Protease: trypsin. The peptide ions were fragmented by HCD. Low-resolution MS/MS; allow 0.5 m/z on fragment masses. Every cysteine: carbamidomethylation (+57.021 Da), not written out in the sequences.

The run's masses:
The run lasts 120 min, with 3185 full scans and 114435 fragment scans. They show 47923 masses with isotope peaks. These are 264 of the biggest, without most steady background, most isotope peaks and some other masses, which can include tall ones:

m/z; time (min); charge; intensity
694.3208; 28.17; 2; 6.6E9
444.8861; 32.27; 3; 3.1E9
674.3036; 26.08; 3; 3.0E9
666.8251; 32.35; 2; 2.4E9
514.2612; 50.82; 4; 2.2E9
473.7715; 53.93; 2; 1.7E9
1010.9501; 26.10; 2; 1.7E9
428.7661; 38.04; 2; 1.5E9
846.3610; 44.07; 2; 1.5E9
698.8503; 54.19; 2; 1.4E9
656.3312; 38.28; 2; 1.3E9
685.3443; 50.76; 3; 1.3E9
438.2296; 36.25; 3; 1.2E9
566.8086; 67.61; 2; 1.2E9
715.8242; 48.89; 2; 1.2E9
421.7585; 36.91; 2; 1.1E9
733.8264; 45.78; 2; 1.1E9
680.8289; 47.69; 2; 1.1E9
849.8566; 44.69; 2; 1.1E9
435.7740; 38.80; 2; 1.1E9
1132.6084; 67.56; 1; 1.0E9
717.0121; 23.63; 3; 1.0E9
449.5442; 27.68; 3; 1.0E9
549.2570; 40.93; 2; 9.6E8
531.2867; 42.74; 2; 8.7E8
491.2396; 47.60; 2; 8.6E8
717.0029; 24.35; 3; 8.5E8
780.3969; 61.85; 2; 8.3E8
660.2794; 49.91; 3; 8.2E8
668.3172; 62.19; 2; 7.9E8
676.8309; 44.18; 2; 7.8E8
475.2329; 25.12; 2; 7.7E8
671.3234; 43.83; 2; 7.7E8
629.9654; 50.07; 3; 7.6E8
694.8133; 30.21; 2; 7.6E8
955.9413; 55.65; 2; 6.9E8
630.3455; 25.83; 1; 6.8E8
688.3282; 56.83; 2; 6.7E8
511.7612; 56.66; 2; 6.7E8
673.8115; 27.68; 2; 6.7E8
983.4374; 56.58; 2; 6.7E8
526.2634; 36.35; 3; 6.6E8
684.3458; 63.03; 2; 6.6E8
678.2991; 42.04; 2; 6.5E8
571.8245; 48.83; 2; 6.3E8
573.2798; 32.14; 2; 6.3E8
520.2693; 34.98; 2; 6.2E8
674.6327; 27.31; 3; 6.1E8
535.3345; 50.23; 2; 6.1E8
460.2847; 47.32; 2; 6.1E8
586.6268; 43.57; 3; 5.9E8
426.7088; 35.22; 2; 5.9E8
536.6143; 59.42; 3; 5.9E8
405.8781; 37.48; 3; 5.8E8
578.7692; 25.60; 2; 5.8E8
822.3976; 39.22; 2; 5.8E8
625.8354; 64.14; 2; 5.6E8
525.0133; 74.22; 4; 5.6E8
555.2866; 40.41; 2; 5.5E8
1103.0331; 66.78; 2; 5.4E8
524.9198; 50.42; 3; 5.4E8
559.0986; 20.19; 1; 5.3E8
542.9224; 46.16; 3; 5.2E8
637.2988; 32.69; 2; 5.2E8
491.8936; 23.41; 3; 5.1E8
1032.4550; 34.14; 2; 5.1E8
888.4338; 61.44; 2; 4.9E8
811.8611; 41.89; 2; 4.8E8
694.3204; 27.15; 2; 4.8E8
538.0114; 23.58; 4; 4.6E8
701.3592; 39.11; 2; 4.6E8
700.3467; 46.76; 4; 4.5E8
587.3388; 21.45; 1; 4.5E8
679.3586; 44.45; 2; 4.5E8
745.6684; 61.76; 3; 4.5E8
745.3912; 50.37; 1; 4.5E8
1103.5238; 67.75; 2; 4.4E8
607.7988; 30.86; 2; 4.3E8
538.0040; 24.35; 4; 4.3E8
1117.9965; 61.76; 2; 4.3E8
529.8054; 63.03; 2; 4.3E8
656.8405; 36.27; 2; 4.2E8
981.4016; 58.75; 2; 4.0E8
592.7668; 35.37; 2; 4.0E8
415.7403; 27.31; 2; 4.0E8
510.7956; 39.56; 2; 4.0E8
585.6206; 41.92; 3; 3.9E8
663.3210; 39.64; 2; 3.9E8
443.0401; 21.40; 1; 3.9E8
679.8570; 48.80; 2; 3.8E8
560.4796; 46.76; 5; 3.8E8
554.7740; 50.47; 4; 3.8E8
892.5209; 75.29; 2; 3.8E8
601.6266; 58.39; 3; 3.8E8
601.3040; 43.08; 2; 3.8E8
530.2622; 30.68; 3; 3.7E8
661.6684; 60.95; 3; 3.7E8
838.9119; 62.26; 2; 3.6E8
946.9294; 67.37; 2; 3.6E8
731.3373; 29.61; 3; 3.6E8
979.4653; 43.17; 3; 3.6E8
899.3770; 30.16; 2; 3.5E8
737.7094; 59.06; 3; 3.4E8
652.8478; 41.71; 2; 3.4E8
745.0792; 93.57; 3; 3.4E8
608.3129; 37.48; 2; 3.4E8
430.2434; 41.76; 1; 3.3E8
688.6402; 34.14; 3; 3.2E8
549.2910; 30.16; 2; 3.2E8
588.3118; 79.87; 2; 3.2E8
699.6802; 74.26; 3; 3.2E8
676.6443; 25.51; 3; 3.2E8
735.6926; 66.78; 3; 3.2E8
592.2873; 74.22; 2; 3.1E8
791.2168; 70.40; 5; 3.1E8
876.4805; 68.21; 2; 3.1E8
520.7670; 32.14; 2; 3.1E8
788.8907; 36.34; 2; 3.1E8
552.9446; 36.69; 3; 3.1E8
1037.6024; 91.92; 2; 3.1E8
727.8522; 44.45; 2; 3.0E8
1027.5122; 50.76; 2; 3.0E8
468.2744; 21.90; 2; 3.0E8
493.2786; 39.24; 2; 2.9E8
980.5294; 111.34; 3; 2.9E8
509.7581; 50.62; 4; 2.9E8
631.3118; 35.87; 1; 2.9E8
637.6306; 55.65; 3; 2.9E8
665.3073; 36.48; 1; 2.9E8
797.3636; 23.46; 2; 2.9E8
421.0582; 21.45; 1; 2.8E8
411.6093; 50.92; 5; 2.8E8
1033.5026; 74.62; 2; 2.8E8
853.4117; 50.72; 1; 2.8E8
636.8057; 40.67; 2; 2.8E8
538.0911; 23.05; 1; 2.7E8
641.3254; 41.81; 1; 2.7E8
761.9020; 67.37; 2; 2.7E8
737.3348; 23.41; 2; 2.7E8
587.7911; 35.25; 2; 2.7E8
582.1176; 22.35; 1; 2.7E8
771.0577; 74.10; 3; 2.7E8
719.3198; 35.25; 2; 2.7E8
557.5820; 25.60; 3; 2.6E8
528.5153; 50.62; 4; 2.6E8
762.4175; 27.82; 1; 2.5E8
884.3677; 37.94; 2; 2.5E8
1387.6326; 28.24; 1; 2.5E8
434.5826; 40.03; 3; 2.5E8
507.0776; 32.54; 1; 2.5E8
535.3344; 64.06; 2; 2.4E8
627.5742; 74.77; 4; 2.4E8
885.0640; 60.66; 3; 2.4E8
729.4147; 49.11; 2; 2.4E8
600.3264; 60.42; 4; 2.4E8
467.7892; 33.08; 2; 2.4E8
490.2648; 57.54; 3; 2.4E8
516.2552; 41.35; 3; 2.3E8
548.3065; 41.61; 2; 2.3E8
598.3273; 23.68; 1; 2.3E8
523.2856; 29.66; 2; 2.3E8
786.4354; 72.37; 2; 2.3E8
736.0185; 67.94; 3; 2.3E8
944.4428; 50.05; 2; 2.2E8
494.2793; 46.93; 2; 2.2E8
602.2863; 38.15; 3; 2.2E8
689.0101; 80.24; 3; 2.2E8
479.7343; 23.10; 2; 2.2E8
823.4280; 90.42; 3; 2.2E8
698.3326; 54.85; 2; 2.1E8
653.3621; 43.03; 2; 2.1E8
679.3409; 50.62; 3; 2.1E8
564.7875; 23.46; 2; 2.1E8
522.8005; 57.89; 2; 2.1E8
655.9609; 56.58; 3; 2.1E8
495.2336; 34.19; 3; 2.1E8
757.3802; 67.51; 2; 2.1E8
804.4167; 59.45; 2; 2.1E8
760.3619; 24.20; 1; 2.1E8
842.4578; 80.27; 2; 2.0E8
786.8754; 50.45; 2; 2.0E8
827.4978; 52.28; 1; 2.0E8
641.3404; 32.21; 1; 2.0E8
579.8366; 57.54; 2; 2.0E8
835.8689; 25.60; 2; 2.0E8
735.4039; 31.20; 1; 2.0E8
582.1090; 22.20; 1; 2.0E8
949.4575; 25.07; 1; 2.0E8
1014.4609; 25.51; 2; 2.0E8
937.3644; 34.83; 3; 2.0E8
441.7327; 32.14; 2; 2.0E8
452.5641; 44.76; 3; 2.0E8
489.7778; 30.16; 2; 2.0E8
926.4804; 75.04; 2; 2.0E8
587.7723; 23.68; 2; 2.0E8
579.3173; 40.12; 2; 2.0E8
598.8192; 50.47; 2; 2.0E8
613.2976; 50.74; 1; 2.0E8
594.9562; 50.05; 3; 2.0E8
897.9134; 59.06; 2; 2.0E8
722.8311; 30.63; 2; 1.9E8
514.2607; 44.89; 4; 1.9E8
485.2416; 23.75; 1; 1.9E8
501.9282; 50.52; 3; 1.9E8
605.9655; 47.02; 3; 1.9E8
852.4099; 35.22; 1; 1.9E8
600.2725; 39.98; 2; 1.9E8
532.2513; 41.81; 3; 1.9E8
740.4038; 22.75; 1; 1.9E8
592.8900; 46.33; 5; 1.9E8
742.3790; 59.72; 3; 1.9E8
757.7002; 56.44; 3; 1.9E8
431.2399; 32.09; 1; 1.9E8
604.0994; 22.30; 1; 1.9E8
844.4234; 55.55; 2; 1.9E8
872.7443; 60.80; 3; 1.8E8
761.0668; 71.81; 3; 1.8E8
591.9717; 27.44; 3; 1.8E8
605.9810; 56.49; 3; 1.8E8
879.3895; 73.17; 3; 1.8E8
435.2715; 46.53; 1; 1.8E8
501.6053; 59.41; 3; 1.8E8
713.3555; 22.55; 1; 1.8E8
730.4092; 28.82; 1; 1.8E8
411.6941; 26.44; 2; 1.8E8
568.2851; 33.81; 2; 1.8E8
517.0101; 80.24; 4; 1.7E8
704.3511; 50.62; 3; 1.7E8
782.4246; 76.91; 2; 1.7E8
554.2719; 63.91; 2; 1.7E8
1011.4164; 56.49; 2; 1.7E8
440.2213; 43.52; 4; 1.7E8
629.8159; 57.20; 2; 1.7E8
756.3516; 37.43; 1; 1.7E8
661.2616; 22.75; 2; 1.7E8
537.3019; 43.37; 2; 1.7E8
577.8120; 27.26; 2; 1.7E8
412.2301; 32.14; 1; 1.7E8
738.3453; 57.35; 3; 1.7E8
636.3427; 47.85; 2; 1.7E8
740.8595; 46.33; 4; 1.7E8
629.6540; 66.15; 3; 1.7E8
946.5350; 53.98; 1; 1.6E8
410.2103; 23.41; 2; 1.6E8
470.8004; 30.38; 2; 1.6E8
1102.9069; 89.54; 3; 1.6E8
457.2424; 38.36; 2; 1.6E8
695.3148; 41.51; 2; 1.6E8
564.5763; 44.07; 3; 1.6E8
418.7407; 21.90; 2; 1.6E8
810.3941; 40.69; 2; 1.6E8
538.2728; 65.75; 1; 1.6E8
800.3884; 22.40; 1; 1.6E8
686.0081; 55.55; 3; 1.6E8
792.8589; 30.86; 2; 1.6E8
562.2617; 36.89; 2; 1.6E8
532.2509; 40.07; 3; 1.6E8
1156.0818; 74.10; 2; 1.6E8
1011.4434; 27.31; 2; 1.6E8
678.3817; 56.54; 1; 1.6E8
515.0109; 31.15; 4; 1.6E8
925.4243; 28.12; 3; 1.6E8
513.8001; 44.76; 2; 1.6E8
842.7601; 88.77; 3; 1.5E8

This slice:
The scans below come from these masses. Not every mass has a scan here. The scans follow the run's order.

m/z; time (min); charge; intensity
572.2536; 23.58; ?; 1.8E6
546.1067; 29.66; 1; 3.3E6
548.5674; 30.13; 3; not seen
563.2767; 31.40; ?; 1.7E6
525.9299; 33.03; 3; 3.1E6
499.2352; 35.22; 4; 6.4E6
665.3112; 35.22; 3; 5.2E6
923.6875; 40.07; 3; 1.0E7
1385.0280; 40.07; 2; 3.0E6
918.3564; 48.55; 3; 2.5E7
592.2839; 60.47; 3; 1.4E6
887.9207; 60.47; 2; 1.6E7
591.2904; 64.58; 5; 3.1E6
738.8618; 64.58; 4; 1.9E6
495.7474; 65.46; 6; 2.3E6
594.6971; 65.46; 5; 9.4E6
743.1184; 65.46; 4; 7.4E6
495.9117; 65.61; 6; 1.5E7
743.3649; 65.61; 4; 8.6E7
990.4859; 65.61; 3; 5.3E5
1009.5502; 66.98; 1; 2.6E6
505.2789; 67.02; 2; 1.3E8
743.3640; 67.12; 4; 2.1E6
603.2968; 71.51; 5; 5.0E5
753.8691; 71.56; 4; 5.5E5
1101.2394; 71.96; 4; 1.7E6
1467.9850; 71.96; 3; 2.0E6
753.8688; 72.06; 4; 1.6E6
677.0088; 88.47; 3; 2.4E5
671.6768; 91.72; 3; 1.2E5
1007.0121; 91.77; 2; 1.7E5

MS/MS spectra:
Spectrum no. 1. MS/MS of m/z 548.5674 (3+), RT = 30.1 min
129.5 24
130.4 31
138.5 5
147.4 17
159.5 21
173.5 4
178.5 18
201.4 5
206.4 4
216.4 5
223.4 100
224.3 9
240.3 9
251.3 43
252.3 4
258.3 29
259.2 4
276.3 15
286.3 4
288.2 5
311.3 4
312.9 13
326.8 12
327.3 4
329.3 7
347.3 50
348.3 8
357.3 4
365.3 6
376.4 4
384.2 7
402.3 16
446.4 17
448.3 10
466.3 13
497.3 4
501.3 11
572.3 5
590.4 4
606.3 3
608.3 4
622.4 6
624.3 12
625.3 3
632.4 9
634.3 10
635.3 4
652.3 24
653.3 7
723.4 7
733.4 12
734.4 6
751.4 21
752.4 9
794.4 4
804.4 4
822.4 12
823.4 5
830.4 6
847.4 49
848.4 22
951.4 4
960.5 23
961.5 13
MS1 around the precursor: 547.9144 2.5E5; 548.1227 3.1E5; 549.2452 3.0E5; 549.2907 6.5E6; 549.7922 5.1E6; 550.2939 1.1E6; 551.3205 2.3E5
Best hit: WMDMEAKHGGCHGK
Assignment confidence: 90%
Identified fragments: b5^2+ at 347.3, y4^2+ at 251.3, b11^2+ at 652.3, y4 at 501.3, b10^2+ at 572.3, y9 at 951.4, y11^2+ at 606.3

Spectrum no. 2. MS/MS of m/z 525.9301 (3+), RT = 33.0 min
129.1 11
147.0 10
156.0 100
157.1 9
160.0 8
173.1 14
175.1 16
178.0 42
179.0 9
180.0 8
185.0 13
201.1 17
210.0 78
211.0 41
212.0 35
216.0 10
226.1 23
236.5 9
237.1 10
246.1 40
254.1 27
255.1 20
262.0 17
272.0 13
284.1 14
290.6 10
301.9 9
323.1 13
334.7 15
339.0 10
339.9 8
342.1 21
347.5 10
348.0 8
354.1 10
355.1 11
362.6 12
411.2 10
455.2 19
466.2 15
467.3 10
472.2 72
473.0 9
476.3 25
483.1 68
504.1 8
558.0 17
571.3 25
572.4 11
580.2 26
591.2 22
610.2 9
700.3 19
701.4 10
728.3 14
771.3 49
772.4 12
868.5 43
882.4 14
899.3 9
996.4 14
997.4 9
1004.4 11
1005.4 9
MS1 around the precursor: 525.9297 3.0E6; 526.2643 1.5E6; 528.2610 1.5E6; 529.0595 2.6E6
Best hit: PQEAGPPQAEVPEAR
Assignment confidence: 99%
Identified fragments: y4 at 472.2, b5 at 483.1, y7 at 771.3, b3^2+ at 178.0, y2 at 246.1, b6 at 580.2, y5 at 571.3, b2 at 226.1, y6 at 700.3, y4-17 or a5 at 455.2, y1 at 175.1, b5-17 at 466.2, y8-17 at 882.4, y9 at 996.4, y7 13C at 772.4, y5 13C at 572.4, b3 at 355.1, b7^2+ at 339.0, y9 13C at 997.4

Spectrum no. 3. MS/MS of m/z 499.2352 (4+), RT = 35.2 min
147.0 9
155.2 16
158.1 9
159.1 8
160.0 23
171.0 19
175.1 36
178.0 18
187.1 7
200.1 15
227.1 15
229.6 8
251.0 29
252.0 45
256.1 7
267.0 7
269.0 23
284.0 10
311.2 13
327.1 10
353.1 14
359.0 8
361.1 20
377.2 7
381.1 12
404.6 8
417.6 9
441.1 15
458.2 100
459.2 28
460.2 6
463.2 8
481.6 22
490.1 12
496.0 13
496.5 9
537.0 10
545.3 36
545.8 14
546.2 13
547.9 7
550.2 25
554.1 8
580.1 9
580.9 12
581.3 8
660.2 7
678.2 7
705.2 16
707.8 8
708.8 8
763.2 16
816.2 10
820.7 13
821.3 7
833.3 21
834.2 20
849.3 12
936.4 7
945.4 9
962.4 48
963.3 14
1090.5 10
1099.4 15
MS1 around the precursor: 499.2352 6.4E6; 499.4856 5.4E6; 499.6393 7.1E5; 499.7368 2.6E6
Best hit: AKPGPEDSLHEQCSPWR
Assignment confidence: 99%
Identified fragments: y3 at 458.2, y7 at 962.4, y4 at 545.3, y1 at 175.1, y3 13C at 459.2, y8^2+ at 550.2, y6 at 833.3, y2 at 361.1, y5 at 705.2, y3-17 at 441.1, y8 at 1099.4, b2 at 200.1, y7 13C at 963.3, y5^2+ at 353.1, y13^2+ at 820.7, y14^2+ at 849.3, y1-17 at 158.1, b6 at 580.1, y7-17 at 945.4, y3^2+ at 229.6, y11^2+ at 707.8, b7-17 at 678.2

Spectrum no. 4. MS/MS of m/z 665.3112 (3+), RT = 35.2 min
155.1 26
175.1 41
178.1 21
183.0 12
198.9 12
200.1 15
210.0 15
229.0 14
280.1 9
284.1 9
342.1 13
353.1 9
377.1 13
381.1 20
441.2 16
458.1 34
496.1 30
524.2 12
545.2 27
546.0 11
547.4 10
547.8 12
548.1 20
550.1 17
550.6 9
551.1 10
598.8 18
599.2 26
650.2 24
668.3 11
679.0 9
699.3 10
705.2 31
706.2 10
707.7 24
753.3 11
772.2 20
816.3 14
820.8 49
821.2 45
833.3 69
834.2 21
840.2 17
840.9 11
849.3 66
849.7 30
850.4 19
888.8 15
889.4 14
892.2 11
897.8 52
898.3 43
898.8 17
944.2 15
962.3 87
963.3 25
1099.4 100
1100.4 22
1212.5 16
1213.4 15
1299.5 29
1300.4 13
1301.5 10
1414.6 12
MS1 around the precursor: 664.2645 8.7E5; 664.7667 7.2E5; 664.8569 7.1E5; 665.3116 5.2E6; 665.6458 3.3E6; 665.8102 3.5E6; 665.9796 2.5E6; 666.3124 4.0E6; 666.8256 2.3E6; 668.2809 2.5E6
Same neutral mass as scan 3, in a different charge state and at about the same time. The peaks in common include scan 3's y5^2+, y6, y7, y8, y8^2+, y11^2+, y13^2+ and y14^2+.
Best hit: AKPGPEDSLHEQCSPWR
Assignment confidence: 99%
Identified fragments: y8 at 1099.4, y7 at 962.3, y6 at 833.3, y14^2+ at 849.3, y15^2+ at 897.8, y13^2+ at 820.8, y1 at 175.1, y3 at 458.1, y5 at 705.2, y10 at 1299.5, y4 at 545.2, y15^3+ at 599.2, y7 13C at 963.3, y11^2+ at 707.7, y10^2+ at 650.2, y8 13C at 1100.4, b4^2+ at 178.1, y6 13C at 834.2, y12^2+ at 772.2, y8^2+ at 550.1, y3-17 at 441.2, y9 at 1212.5, b2 at 200.1, y15-18^2+ at 888.8, y9 13C at 1213.4, y6-17 at 816.3, y10 13C at 1300.4, y11 at 1414.6, b2-17 at 183.0, y13^3+ at 547.8, y4 13C at 546.0, y5 13C at 706.2, y5^2+ at 353.1, b3-17 at 280.1

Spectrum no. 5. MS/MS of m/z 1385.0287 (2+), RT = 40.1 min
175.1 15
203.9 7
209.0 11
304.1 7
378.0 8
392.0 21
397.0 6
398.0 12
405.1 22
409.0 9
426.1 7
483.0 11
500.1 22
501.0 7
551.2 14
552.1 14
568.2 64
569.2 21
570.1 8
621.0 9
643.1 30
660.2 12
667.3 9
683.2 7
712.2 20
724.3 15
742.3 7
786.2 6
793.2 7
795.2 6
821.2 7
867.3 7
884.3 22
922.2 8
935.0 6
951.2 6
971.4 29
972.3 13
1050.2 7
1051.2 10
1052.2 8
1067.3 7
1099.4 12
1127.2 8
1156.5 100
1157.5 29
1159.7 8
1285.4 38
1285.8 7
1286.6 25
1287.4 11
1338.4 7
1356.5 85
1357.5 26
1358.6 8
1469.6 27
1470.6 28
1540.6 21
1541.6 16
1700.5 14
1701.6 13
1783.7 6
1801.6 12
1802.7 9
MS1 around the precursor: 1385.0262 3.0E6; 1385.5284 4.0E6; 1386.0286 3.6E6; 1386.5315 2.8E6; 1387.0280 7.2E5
Best hit: EPGCGCCM(ox)TCALAEGQSCGVYTER
Assignment confidence: 99%
Identified fragments: y10 at 1156.5, y12 at 1356.5, y4 at 568.2, y11 at 1285.4, b6-18 at 643.1, y10 13C at 1157.5, y8 at 971.4, y13 13C at 1470.6, y13 at 1469.6, y12 13C at 1357.5, y7 at 884.3, y3 at 405.1, y4 13C at 569.2, y14 at 1540.6, y14 13C at 1541.6, y1 at 175.1, y6 at 724.3, y4-17 at 551.2, y15 at 1700.5, y15 13C at 1701.6, y8 13C at 972.3, y9 at 1099.4, y16 at 1801.6, b5-18 at 483.0, b2-18 at 209.0, b9-18 at 1051.2, y16 13C at 1802.7, y5 at 667.3, y2 at 304.1, b5 at 501.0, b7 at 821.2, a7 at 793.2, y12-18 at 1338.4, b4-18 at 426.1, y7-17 at 867.3, b8-17 at 951.2, y16-18 at 1783.7

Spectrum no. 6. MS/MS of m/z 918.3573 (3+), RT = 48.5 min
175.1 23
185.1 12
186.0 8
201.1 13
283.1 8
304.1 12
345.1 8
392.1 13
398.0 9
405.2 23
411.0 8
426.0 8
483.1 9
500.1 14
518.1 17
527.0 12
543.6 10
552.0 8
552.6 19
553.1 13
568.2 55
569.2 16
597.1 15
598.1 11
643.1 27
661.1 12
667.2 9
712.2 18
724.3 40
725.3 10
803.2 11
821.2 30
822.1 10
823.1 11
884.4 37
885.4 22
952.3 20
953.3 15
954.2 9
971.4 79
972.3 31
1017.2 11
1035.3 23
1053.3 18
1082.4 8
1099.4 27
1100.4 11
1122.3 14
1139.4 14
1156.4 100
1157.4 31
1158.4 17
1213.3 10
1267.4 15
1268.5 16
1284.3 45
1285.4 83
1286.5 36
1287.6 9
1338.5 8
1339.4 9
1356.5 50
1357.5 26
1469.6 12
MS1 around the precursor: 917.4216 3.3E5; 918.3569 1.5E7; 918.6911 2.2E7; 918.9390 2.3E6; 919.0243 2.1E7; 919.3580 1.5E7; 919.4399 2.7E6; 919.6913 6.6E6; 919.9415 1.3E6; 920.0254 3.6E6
Relative to scan 5, the neutral mass is about 15.99 Da lighter. Recurring here: scan 5's y6, y7, y8, y9, y10, y11, y12 and y13.
Best hit: EPGCGCCMTCALAEGQSCGVYTER
Assignment confidence: 99%
Identified fragments: y10 at 1156.4, y11 at 1285.4, y8 at 971.4, y4 at 568.2, y12 at 1356.5, b11 at 1284.3, y6 at 724.3, y7 at 884.4, y11 13C at 1286.5, y8 13C at 972.3, y10 13C at 1157.4, b7 at 821.2, y9 at 1099.4, y12 13C at 1357.5, b9-18 at 1035.3, y1 at 175.1, y3 at 405.2, y7 13C at 885.4, b8 at 952.3, b9 at 1053.3, y11-17 at 1268.5, y4 13C at 569.2, b8 13C at 953.3, y10-17 at 1139.4, y13 at 1469.6, y2 at 304.1, b6 at 661.1, b7-18 at 803.2, y9 13C at 1100.4, b10 at 1213.3, y6 13C at 725.3, b7 13C at 822.1, y5 at 667.2, b5-18 at 483.1, y9-17 at 1082.4, b4-18 at 426.0, y12-18 at 1338.5

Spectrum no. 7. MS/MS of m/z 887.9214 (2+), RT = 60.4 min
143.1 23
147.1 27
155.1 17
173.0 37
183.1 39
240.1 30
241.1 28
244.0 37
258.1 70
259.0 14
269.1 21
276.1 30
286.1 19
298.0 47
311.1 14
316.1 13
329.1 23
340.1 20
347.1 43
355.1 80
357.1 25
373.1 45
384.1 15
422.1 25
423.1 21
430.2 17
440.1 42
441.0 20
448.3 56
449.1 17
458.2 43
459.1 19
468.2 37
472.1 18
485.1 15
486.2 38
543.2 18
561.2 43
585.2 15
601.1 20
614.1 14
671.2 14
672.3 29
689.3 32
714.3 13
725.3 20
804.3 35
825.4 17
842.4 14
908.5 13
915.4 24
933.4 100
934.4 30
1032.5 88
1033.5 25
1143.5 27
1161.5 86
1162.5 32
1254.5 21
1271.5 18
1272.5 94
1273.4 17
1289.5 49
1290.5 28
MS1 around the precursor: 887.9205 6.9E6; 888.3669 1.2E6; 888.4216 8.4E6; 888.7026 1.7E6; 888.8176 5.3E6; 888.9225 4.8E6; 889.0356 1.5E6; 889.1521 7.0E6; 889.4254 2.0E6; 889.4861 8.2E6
Best hit: EADGLQEVEDQLTAEK
Assignment confidence: 99%
Identified fragments: y8 at 933.4, y9 at 1032.5, y10 at 1161.5, b4-18 at 355.1, y2-18 at 258.1, y4 at 448.3, y11 at 1289.5, b3-18 at 298.0, b4 at 373.1, y5 at 561.2, a5 or y8-18^2+ at 458.2, y3 at 347.1, b2-18 at 183.1, b5 at 486.2, b5-18 at 468.2, a2 at 173.0, y7 at 804.3, y10 13C at 1162.5, y6 at 689.3, y2 at 276.1, y8 13C at 934.4, y6-17 at 672.3, y11 13C at 1290.5, y1 at 147.1, y10-18 at 1143.5, y9 13C at 1033.5, y8-18 at 915.4, y3-18 at 329.1, b7-18 at 725.3, y5-18 at 543.2, b8-17 at 825.4, y4 13C at 449.1, y4-18 at 430.2, y6-18 at 671.2, b6 at 614.1, b8 at 842.4, b3 at 316.1

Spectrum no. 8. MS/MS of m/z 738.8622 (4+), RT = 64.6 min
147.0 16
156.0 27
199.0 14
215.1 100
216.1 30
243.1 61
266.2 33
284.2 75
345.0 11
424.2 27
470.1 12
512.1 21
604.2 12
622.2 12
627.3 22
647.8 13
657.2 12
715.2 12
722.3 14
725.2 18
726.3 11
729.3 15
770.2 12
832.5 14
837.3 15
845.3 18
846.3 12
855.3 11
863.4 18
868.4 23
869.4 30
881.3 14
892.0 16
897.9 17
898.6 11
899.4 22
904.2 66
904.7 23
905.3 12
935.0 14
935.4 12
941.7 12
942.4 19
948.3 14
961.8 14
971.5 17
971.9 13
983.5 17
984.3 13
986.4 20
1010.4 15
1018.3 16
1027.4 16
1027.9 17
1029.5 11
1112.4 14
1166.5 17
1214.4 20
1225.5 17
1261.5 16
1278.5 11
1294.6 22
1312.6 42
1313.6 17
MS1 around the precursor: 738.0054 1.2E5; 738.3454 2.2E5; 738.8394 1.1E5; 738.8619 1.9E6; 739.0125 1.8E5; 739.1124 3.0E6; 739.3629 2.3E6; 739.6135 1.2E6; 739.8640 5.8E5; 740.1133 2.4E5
Best hit: IESQ(-nh3)ENSKLSQEFHSLEDKLDLDHK
Assignment confidence: 25%
Next best: IESQEN(-nh3)SKLSQEFHSLEDKLDLDHK (25%); IESQENSKLSQ(-nh3)EFHSLEDKLDLDHK (15%)
The peaks do not settle the modification site.
Identified fragments under the best match: a2 at 215.1, y2 at 284.2, y23^3+ at 904.2, b2 at 243.1, y11 at 1312.6, y2-18 at 266.2, y7 at 868.4, y5 at 627.3, b8 at 899.4, y4 at 512.1, y12^2+ at 725.2, y14^2+ at 863.4, y8 at 983.5, y10 at 1225.5, y11 13C at 1313.6, y17^2+ at 1027.9, y16^2+ at 971.5, y1 at 147.0, y9 at 1112.4, b8-18 at 881.3, y8 13C at 984.3

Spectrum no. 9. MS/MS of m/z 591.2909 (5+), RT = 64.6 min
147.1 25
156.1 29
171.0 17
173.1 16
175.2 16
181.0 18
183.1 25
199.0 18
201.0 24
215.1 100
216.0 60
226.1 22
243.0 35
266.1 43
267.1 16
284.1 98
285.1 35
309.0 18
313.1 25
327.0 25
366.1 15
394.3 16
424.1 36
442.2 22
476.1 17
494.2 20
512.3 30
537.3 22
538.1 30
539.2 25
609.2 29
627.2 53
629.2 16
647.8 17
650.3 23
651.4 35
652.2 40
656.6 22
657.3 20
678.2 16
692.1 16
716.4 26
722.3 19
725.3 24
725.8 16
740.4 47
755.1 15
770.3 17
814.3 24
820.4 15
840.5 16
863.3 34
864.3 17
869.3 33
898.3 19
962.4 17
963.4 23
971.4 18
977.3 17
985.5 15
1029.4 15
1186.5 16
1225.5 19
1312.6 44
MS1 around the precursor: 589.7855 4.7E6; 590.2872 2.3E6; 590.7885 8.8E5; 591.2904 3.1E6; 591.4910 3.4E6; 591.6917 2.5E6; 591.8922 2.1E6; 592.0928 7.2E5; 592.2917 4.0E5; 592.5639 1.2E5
Best hit: IESQENSKLSQ(-nh3)EFHSLEDKLDLDHK
Assignment confidence: 55%
Next best: IESQ(-nh3)ENSKLSQEFHSLEDKLDLDHK (10%); IESQEN(-nh3)SKLSQEFHSLEDKLDLDHK (10%)
The peaks do not settle the modification site.
Identified fragments under the best match: a2 at 215.1, y2 at 284.1, y5 at 627.2, y6 at 740.4, y11 at 1312.6, y2-18 at 266.1, b2 at 243.0, y14^2+ at 863.3, y4 at 512.3, y5-18 at 609.2, y12-18^2+ or y18-18^3+ at 716.4, y1 at 147.1, y12^2+ at 725.3, y4-18 at 494.2, b17^3+ or y11^2+ at 657.3, y10 at 1225.5, y6-18 or y18^3+ at 722.3, b7-18 at 770.3, y16^2+ at 962.4, b17^2+ at 985.5, b9 at 1029.4

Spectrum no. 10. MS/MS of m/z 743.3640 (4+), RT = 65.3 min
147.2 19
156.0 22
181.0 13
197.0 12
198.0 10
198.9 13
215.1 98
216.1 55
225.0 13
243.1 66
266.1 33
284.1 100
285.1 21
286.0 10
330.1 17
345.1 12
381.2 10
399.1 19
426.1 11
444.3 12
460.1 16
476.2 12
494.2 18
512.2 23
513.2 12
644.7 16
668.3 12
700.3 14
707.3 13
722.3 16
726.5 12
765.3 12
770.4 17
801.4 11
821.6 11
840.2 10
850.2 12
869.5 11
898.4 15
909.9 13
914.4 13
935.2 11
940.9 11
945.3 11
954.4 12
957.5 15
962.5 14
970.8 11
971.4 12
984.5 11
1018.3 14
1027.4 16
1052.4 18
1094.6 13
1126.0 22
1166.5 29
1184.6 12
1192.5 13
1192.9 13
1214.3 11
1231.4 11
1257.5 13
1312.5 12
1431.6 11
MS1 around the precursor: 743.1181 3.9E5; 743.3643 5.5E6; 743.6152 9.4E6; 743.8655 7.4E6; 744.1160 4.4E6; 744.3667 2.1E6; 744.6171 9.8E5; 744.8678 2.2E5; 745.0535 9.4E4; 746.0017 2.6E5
Best hit: IESQEN(deam)SKLSQEFHSLEDKLDLDHK
Assignment confidence: 55%
Next best: IESQENSKLSQ(deam)EFHSLEDKLDLDHK (20%); IESQ(deam)ENSKLSQEFHSLEDKLDLDHK (15%)
The peaks do not settle the modification site.
Identified fragments under the best match: y2 at 284.1, a2 at 215.1, b2 at 243.1, y2-18 at 266.1, y4 at 512.2, y19-18^2+ at 1126.0, y3 at 399.1, y4-18 at 494.2, b18^2+ at 1052.4, b3 at 330.1, y17^2+ at 1027.4, b2-18 at 225.0, y20^2+ at 1192.5, y16^2+ at 970.8, y12-18 at 1431.6, y3-18 at 381.2

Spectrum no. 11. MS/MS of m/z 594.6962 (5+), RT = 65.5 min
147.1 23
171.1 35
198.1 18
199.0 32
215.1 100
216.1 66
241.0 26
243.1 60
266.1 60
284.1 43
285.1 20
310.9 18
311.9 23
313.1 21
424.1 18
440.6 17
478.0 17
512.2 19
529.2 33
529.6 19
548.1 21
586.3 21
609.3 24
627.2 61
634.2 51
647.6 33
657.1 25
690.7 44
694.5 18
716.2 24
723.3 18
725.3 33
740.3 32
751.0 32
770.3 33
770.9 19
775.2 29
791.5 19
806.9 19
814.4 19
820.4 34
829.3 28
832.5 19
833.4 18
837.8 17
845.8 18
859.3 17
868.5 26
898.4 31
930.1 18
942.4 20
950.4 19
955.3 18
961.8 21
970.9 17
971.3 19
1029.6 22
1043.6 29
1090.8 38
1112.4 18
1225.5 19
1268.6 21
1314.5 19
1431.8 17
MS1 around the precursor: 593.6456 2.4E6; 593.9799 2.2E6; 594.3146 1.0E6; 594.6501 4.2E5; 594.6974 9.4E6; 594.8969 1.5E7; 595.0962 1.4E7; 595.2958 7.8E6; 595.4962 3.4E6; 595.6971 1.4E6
Best hit: IESQENSKLSQEFHSLEDKLDLDHK
Assignment confidence: 99%
Identified fragments: a2 at 215.1, y5 at 627.2, y2-18 at 266.1, b2 at 243.1, y2 at 284.1, b21^3+ or b14-18^2+ at 820.4, y16^3+ at 647.6, b7-18 at 770.3, y12^2+ at 725.3, y6 at 740.3, b8-18 at 898.4, b14^2+ at 829.3, y7 at 868.5, y12-18^2+ at 716.2, y5-18 at 609.3, y1 at 147.1, b9 at 1029.6, y4 at 512.2, y10 at 1225.5, y16^2+ at 971.3, y9 at 1112.4, y6-17 at 723.3

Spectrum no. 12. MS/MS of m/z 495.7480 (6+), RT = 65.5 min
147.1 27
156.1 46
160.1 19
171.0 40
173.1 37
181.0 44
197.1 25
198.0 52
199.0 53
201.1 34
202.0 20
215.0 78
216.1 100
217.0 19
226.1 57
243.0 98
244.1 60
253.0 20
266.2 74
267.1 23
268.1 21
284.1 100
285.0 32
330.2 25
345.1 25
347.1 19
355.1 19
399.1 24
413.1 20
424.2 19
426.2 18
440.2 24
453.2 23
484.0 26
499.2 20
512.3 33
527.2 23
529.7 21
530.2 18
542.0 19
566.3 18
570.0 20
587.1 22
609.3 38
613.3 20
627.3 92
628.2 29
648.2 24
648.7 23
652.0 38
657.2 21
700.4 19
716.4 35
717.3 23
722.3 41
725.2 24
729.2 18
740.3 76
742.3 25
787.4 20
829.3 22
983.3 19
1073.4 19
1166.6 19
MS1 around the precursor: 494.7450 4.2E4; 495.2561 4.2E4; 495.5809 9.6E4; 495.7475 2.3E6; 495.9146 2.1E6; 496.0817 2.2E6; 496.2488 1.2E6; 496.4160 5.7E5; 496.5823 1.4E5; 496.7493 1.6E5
The same neutral mass as scan 11, at another charge and at about the same time. Shared peaks include scan 11's b2, b14^2+, y1, y2, y4, y5, y6 and y12^2+.
Best hit: IESQENSKLSQEFHSLEDKLDLDHK
Assignment confidence: 99%
Identified fragments: y2 at 284.1, b2 at 243.0, y5 at 627.3, a2 at 215.0, y6 at 740.3, y2-18 at 266.2, y4 at 512.3, y5 13C at 628.2, y1 at 147.1, b3 at 330.2, b4-18 at 440.2, y3 at 399.1, y12^2+ at 725.2, b14^2+ at 829.3, b5 at 587.1

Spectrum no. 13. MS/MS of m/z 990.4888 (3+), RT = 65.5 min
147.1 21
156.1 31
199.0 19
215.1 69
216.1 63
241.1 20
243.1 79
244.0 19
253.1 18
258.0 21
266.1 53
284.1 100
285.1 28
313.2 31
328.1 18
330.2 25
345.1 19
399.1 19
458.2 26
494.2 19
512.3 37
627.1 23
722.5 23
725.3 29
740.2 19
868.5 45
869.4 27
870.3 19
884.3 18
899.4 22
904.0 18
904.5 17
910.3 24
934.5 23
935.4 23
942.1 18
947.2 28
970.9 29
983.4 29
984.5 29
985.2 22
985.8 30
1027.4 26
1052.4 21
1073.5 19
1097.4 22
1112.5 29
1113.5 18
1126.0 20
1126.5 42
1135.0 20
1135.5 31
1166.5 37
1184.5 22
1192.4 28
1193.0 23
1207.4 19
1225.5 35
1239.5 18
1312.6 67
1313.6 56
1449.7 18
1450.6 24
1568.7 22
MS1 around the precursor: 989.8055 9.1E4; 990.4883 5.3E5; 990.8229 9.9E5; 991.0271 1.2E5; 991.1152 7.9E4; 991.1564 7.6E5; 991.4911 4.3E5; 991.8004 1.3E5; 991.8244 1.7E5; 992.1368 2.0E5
Same neutral mass as scan 11, at another charge and at about the same time. Recurring here: scan 11's y4, y5, y6, y7, y9, y10, y12^2+ and y16^2+.
Best hit: IESQENSKLSQEFHSLEDKLDLDHK
Assignment confidence: 99%
Identified fragments: y2 at 284.1, b2 at 243.1, a2 at 215.1, y11 at 1312.6, y11 13C at 1313.6, y2-18 at 266.1, y7 at 868.5, y4 at 512.3, y10 at 1225.5, y19^2+ at 1135.5, y8 at 983.4, y12^2+ at 725.3, y16^2+ at 970.9, y9 at 1112.5, y20^2+ at 1192.4, y7 13C at 869.4, b4 at 458.2, y17^2+ at 1027.4, b3 at 330.2, y5 at 627.1, b8-17 at 899.4, y1 at 147.1, y19-18^2+ at 1126.0, y6 at 740.2, y4-18 at 494.2, y3 at 399.1, b24^3+ at 942.1, y12 at 1449.7, y9 13C at 1113.5

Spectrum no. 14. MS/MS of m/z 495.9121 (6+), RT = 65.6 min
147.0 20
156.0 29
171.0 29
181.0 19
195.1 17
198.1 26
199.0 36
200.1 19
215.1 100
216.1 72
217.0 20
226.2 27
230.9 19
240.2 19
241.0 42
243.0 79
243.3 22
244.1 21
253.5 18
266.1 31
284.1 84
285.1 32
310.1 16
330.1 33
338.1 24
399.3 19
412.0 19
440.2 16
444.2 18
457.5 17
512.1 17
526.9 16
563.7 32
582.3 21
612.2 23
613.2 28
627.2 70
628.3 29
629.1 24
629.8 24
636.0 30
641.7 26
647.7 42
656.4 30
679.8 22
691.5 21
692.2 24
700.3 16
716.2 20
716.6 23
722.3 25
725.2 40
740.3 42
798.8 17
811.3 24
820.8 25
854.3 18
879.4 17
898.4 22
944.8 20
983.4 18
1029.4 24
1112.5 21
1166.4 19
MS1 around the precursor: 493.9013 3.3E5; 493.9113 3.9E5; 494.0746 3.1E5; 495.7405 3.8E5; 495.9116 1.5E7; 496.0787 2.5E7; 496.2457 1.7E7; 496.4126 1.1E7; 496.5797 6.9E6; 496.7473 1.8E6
Relative to scan 11, the neutral mass is about 0.98 Da heavier. The peaks in common include that scan's b2, b9, y1, y2, y5, y6, y9 and y12^2+.
Best hit: IESQENSKLSQ(deam)EFHSLEDKLDLDHK
Assignment confidence: 60%
Next best: IESQEN(deam)SKLSQEFHSLEDKLDLDHK (20%); IESQENSKLSQEFHSLEDKLDLDHK selected as M+1 (10%); IESQ(deam)ENSKLSQEFHSLEDKLDLDHK (5%)
Identified fragments under the best match: a2 at 215.1, y2 at 284.1, b2 at 243.0, y5 at 627.2, y6 at 740.3, y12^2+ at 725.2, b3 at 330.1, y2-18 at 266.1, y5 13C at 628.3, y6-18 at 722.3, b9 at 1029.4, b8-18 at 898.4, y9 at 1112.5, y1 at 147.0, y3 at 399.3, y8 at 983.4, y13^2+ at 798.8, b4-18 at 440.2

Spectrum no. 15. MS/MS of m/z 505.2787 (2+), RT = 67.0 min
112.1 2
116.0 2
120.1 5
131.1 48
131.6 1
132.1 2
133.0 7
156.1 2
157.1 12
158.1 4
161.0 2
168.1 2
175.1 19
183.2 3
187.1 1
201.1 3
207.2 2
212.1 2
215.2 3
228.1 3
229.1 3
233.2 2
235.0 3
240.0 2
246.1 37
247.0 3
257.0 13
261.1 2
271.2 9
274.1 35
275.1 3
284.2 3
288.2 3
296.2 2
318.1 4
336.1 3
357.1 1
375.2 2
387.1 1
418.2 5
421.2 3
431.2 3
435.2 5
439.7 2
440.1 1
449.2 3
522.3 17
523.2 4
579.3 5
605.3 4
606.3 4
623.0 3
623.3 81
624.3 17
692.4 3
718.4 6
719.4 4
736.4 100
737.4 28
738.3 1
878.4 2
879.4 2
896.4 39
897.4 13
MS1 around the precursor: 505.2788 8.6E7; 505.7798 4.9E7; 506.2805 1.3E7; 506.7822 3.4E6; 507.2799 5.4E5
Best hit: LCITSFLR
Assignment confidence: 99%
Identified fragments: y6 at 736.4, y5 at 623.3, y7 at 896.4, a2 at 246.1, b2 at 274.1, y6 13C at 737.4, y1 at 175.1, y5 13C at 624.3, y4 at 522.3, y7 13C at 897.4, b2-17 at 257.0, y1-18 at 157.1, y2-17 at 271.2, y6-18 at 718.4, y3 at 435.2, y3-17 at 418.2, imm F at 120.1, y4 13C at 523.2, y5-18 at 605.3, y2 at 288.2, y7-17 at 879.4, y7-18 at 878.4, b3 at 387.1

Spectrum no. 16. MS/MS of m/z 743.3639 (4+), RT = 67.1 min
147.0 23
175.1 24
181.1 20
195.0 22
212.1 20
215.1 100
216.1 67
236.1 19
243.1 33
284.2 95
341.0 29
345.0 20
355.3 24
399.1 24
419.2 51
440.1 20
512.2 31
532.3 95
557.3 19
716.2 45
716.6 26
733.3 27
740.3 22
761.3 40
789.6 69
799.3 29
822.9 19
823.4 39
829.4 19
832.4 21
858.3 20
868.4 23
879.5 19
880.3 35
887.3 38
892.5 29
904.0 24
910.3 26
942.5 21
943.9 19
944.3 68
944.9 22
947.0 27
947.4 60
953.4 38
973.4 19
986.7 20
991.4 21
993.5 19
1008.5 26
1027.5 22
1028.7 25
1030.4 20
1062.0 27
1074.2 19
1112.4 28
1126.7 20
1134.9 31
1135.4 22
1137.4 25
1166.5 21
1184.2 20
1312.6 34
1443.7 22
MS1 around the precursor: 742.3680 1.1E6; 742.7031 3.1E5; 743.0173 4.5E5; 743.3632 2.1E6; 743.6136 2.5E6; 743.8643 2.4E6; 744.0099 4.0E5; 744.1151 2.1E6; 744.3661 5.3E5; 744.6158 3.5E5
Compared with scan 11, this peptide measures about 0.98 Da heavier. Shared peaks include that scan's b2, y1, y2, y4, y6, y7 and y9.
Best hit: IESQEN(deam)SKLSQEFHSLEDKLDLDHK
Assignment confidence: 75%
Next best: IESQ(deam)ENSKLSQEFHSLEDKLDLDHK (10%); IESQENSKLSQ(deam)EFHSLEDKLDLDHK (5%)
The peaks do not settle the modification site.
Identified fragments under the best match: a2 at 215.1, y2 at 284.2, b13^2+ at 761.3, y24^3+ at 953.4, y11 at 1312.6, b2 at 243.1, y4 at 512.2, y19^2+ at 1134.9, y13^2+ at 799.3, y9 at 1112.4, y23^3+ at 910.3, y3 at 399.1, y1 at 147.0, y7 at 868.4, y17^2+ at 1027.5, y6 at 740.3, b9 at 1030.4, b4-18 at 440.1, b22^3+ at 858.3

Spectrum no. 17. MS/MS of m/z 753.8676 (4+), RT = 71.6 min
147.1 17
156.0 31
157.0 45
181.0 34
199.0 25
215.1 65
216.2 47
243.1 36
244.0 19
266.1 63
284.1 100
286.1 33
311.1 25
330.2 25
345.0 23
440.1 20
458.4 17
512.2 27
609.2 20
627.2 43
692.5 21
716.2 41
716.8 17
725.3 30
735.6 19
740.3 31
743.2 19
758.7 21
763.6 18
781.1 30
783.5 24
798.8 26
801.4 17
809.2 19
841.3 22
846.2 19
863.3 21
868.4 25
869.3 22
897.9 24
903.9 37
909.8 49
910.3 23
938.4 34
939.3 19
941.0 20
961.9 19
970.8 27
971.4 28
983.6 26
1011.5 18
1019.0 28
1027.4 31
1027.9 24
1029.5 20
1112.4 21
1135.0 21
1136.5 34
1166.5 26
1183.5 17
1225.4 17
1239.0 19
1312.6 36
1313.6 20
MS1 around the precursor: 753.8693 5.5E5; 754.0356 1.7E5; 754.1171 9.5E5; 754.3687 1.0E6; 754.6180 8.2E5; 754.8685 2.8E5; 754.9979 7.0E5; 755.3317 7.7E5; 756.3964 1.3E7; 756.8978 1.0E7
Best hit: not identified

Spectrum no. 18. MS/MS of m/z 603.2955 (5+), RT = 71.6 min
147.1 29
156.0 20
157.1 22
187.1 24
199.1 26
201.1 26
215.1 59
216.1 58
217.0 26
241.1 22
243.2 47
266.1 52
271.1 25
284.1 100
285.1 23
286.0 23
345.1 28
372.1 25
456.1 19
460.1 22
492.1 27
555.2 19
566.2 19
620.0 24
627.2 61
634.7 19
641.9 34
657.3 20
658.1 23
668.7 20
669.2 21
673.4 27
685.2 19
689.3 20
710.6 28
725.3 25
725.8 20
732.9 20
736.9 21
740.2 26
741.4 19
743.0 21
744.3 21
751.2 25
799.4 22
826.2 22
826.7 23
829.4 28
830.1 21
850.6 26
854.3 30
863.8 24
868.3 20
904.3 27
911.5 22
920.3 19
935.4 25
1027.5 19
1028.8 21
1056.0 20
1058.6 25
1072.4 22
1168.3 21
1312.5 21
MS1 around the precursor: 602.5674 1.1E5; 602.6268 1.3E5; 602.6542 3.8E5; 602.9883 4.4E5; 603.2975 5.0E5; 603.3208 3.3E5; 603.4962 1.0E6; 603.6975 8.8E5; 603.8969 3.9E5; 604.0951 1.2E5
Relative to scan 11, the neutral mass is about 43.00 Da heavier. The peaks in common include scan 11's y1, y2, y5, y6, y7 and y12^2+. Shifted by that mass: that scan's b9 to 1072.4.
Best hit: (carb)-IESQENSKLSQEFHSLEDKLDLDHK
Assignment confidence: 70%
Identified fragments: y2 at 284.1, y5 at 627.2, y2-18 at 266.1, y1 at 147.1, a3 at 345.1, y6 at 740.2, y12^2+ at 725.3, y14^2+ at 863.8, b9 at 1072.4, b1 at 157.1, y13^2+ at 799.4, b6 at 744.3, y11 at 1312.5, y7 at 868.3, y17^2+ at 1027.5

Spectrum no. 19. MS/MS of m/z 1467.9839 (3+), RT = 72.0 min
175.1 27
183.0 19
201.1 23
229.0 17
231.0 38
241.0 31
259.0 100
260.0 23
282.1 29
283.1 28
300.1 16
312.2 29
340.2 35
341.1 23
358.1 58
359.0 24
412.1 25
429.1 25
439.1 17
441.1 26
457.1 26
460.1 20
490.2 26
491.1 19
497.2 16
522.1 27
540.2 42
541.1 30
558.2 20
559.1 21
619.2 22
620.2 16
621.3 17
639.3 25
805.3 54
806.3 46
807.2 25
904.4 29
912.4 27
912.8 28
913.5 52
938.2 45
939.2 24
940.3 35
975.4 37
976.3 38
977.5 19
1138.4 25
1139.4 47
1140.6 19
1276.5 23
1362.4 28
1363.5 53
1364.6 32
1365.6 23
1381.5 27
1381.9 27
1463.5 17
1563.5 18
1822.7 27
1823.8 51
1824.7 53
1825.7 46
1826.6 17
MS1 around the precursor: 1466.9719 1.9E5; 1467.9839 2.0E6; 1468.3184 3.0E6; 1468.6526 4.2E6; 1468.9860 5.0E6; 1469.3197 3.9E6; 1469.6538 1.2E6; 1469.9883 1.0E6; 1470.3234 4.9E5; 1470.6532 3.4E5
Best hit: EEVVTVGNSVDQGLSQPTDDSCFDPYTVSHYAVGEEWER
Assignment confidence: 90%
Identified fragments: b2 at 259.0, b3 at 358.1, y6 at 805.3, b5-18 at 540.2, a2 at 231.0, y8 at 975.4, b3-18 at 340.2, b2-18 at 241.0, y7 at 904.4, y11 at 1362.4, y1 at 175.1, y15 at 1822.7, y37^3+ at 1381.9, y3 at 490.2, b4 at 457.1, y9 at 1138.4, a4 at 429.1, b6-18 at 639.3, y4 at 619.2, b5 at 558.2, b4-18 at 439.1

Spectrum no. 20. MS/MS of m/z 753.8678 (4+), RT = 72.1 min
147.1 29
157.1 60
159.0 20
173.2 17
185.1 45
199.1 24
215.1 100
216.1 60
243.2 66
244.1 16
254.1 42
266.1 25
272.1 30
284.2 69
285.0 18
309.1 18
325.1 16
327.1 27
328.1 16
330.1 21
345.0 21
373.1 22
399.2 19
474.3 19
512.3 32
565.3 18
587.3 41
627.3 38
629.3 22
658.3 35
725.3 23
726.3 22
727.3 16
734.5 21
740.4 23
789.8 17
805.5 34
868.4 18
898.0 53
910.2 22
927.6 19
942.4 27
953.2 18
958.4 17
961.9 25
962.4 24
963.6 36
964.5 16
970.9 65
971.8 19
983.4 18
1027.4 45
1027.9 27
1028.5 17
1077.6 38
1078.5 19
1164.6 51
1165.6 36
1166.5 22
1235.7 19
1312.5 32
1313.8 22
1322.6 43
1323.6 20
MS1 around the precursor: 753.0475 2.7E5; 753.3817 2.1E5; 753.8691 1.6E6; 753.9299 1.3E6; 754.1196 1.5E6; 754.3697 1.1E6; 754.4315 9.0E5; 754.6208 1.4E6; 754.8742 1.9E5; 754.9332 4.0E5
Best hit: (carb)-IESQENSKLSQEFHSLEDKLDLDHK
Assignment confidence: 35%
Identified fragments: y2 at 284.2, y16^2+ at 970.9, b1 at 157.1, y17^2+ at 1027.4, y5 at 627.3, y4 at 512.3, y11 at 1312.5, y1 at 147.1, y2-18 at 266.1, y12^2+ at 725.3, y6 at 740.4, b3 at 373.1, y15^2+ at 927.6, y3 at 399.2, y8 at 983.4, y7 at 868.4

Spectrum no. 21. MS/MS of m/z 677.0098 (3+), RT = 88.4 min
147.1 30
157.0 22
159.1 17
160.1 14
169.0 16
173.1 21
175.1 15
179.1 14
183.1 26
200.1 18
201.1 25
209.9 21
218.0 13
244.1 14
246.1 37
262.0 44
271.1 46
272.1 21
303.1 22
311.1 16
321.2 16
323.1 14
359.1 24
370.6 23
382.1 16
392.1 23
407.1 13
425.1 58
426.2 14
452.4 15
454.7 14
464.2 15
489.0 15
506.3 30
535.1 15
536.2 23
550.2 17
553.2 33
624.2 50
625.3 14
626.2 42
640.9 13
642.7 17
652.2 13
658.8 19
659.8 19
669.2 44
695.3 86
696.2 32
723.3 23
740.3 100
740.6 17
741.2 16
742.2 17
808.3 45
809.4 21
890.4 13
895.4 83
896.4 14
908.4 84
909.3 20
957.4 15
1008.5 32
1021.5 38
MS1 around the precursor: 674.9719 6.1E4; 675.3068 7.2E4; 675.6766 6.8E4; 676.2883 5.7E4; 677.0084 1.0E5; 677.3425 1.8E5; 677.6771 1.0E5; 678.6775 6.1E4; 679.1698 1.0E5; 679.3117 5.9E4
Best hit: NPFM(ox)YAPAILSLAAQYDK
Assignment confidence: 99%
Identified fragments: b6 at 740.3, y6 at 695.3, b8 at 908.4, y8 at 895.4, y3 at 425.1, y5 at 624.2, y7 at 808.3, y2 at 262.0, b5 at 669.2, b9 at 1021.5, y4 at 553.2, y9 at 1008.5, y6 13C at 696.2, b4 at 506.3, y1 at 147.1, b3 at 359.1, y4-17 at 536.2, b6-17 at 723.3, y7 13C at 809.4, b12-18^2+ at 658.8, y5 13C at 625.3, y2-18 at 244.1, y3 13C at 426.2, y8 13C at 896.4, b5-17 at 652.2, b8-18 at 890.4

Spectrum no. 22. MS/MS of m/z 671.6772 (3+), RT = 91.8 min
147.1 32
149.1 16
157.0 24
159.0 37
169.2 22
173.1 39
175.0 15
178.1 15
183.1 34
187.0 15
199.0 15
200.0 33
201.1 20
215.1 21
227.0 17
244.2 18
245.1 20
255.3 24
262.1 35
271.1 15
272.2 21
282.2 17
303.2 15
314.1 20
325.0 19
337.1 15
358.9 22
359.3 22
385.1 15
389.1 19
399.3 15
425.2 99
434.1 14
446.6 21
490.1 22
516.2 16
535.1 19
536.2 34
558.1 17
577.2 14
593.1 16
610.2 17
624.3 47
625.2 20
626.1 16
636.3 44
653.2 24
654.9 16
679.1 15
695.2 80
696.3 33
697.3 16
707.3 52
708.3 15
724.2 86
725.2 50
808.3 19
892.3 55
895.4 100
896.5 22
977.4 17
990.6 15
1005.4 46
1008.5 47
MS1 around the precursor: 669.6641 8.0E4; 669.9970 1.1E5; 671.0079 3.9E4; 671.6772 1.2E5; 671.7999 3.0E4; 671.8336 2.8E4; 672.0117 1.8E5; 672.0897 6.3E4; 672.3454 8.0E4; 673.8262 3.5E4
Against scan 21, the neutral mass is about 16.00 Da lighter. Recurring here: that scan's y1, y2, y3, y5, y6, y7, y8 and y9. Moved by the same mass: that scan's b4 to 490.1, b5 to 653.2, b6 to 724.2, b8 to 892.3, b9 to 1005.4.
Best hit: NPFMYAPAILSLAAQYDK
Assignment confidence: 99%
Identified fragments: y8 at 895.4, y3 at 425.2, b6 at 724.2, y6 at 695.2, b8 at 892.3, b6-17 at 707.3, b6 13C at 725.2, y9 at 1008.5, y5 at 624.3, b9 at 1005.4, y2 at 262.1, y4-17 at 536.2, y6 13C at 696.3, y1 at 147.1, b5 at 653.2, b4 at 490.1, y8 13C at 896.5, y5 13C at 625.2, y2-17 at 245.1, y7 at 808.3, b6-17 13C at 708.3

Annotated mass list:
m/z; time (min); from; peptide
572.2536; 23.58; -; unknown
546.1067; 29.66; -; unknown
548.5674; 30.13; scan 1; WMDMEAKHGGCHGK
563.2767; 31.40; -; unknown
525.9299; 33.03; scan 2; PQEAGPPQAEVPEAR
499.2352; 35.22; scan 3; AKPGPEDSLHEQCSPWR
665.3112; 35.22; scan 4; AKPGPEDSLHEQCSPWR
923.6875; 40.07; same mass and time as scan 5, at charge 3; EPGCGCCM(ox)TCALAEGQSCGVYTER
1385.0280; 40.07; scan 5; EPGCGCCM(ox)TCALAEGQSCGVYTER
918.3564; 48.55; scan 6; EPGCGCCMTCALAEGQSCGVYTER
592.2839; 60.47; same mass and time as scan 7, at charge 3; EADGLQEVEDQLTAEK
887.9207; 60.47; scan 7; EADGLQEVEDQLTAEK
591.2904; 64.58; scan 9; IESQENSKLSQ(-nh3)EFHSLEDKLDLDHK (uncertain)
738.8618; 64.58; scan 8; IESQ(-nh3)ENSKLSQEFHSLEDKLDLDHK (only a guess)
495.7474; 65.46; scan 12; IESQENSKLSQEFHSLEDKLDLDHK
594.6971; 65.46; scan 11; IESQENSKLSQEFHSLEDKLDLDHK
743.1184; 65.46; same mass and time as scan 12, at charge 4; IESQENSKLSQEFHSLEDKLDLDHK
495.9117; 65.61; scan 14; IESQENSKLSQ(deam)EFHSLEDKLDLDHK (modification uncertain)
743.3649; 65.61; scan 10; IESQEN(deam)SKLSQEFHSLEDKLDLDHK (site uncertain)
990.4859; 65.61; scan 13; IESQENSKLSQEFHSLEDKLDLDHK
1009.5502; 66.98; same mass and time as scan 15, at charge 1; LCITSFLR
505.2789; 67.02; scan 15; LCITSFLR
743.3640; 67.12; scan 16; IESQEN(deam)SKLSQEFHSLEDKLDLDHK (site uncertain)
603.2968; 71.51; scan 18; (carb)-IESQENSKLSQEFHSLEDKLDLDHK (uncertain)
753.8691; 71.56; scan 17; unknown
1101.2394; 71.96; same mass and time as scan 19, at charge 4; EEVVTVGNSVDQGLSQPTDDSCFDPYTVSHYAVGEEWER
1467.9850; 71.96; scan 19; EEVVTVGNSVDQGLSQPTDDSCFDPYTVSHYAVGEEWER
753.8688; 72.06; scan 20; (carb)-IESQENSKLSQEFHSLEDKLDLDHK (only a guess)
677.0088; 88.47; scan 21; NPFM(ox)YAPAILSLAAQYDK
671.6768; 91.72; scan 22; NPFMYAPAILSLAAQYDK
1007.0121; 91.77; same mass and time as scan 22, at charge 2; NPFMYAPAILSLAAQYDK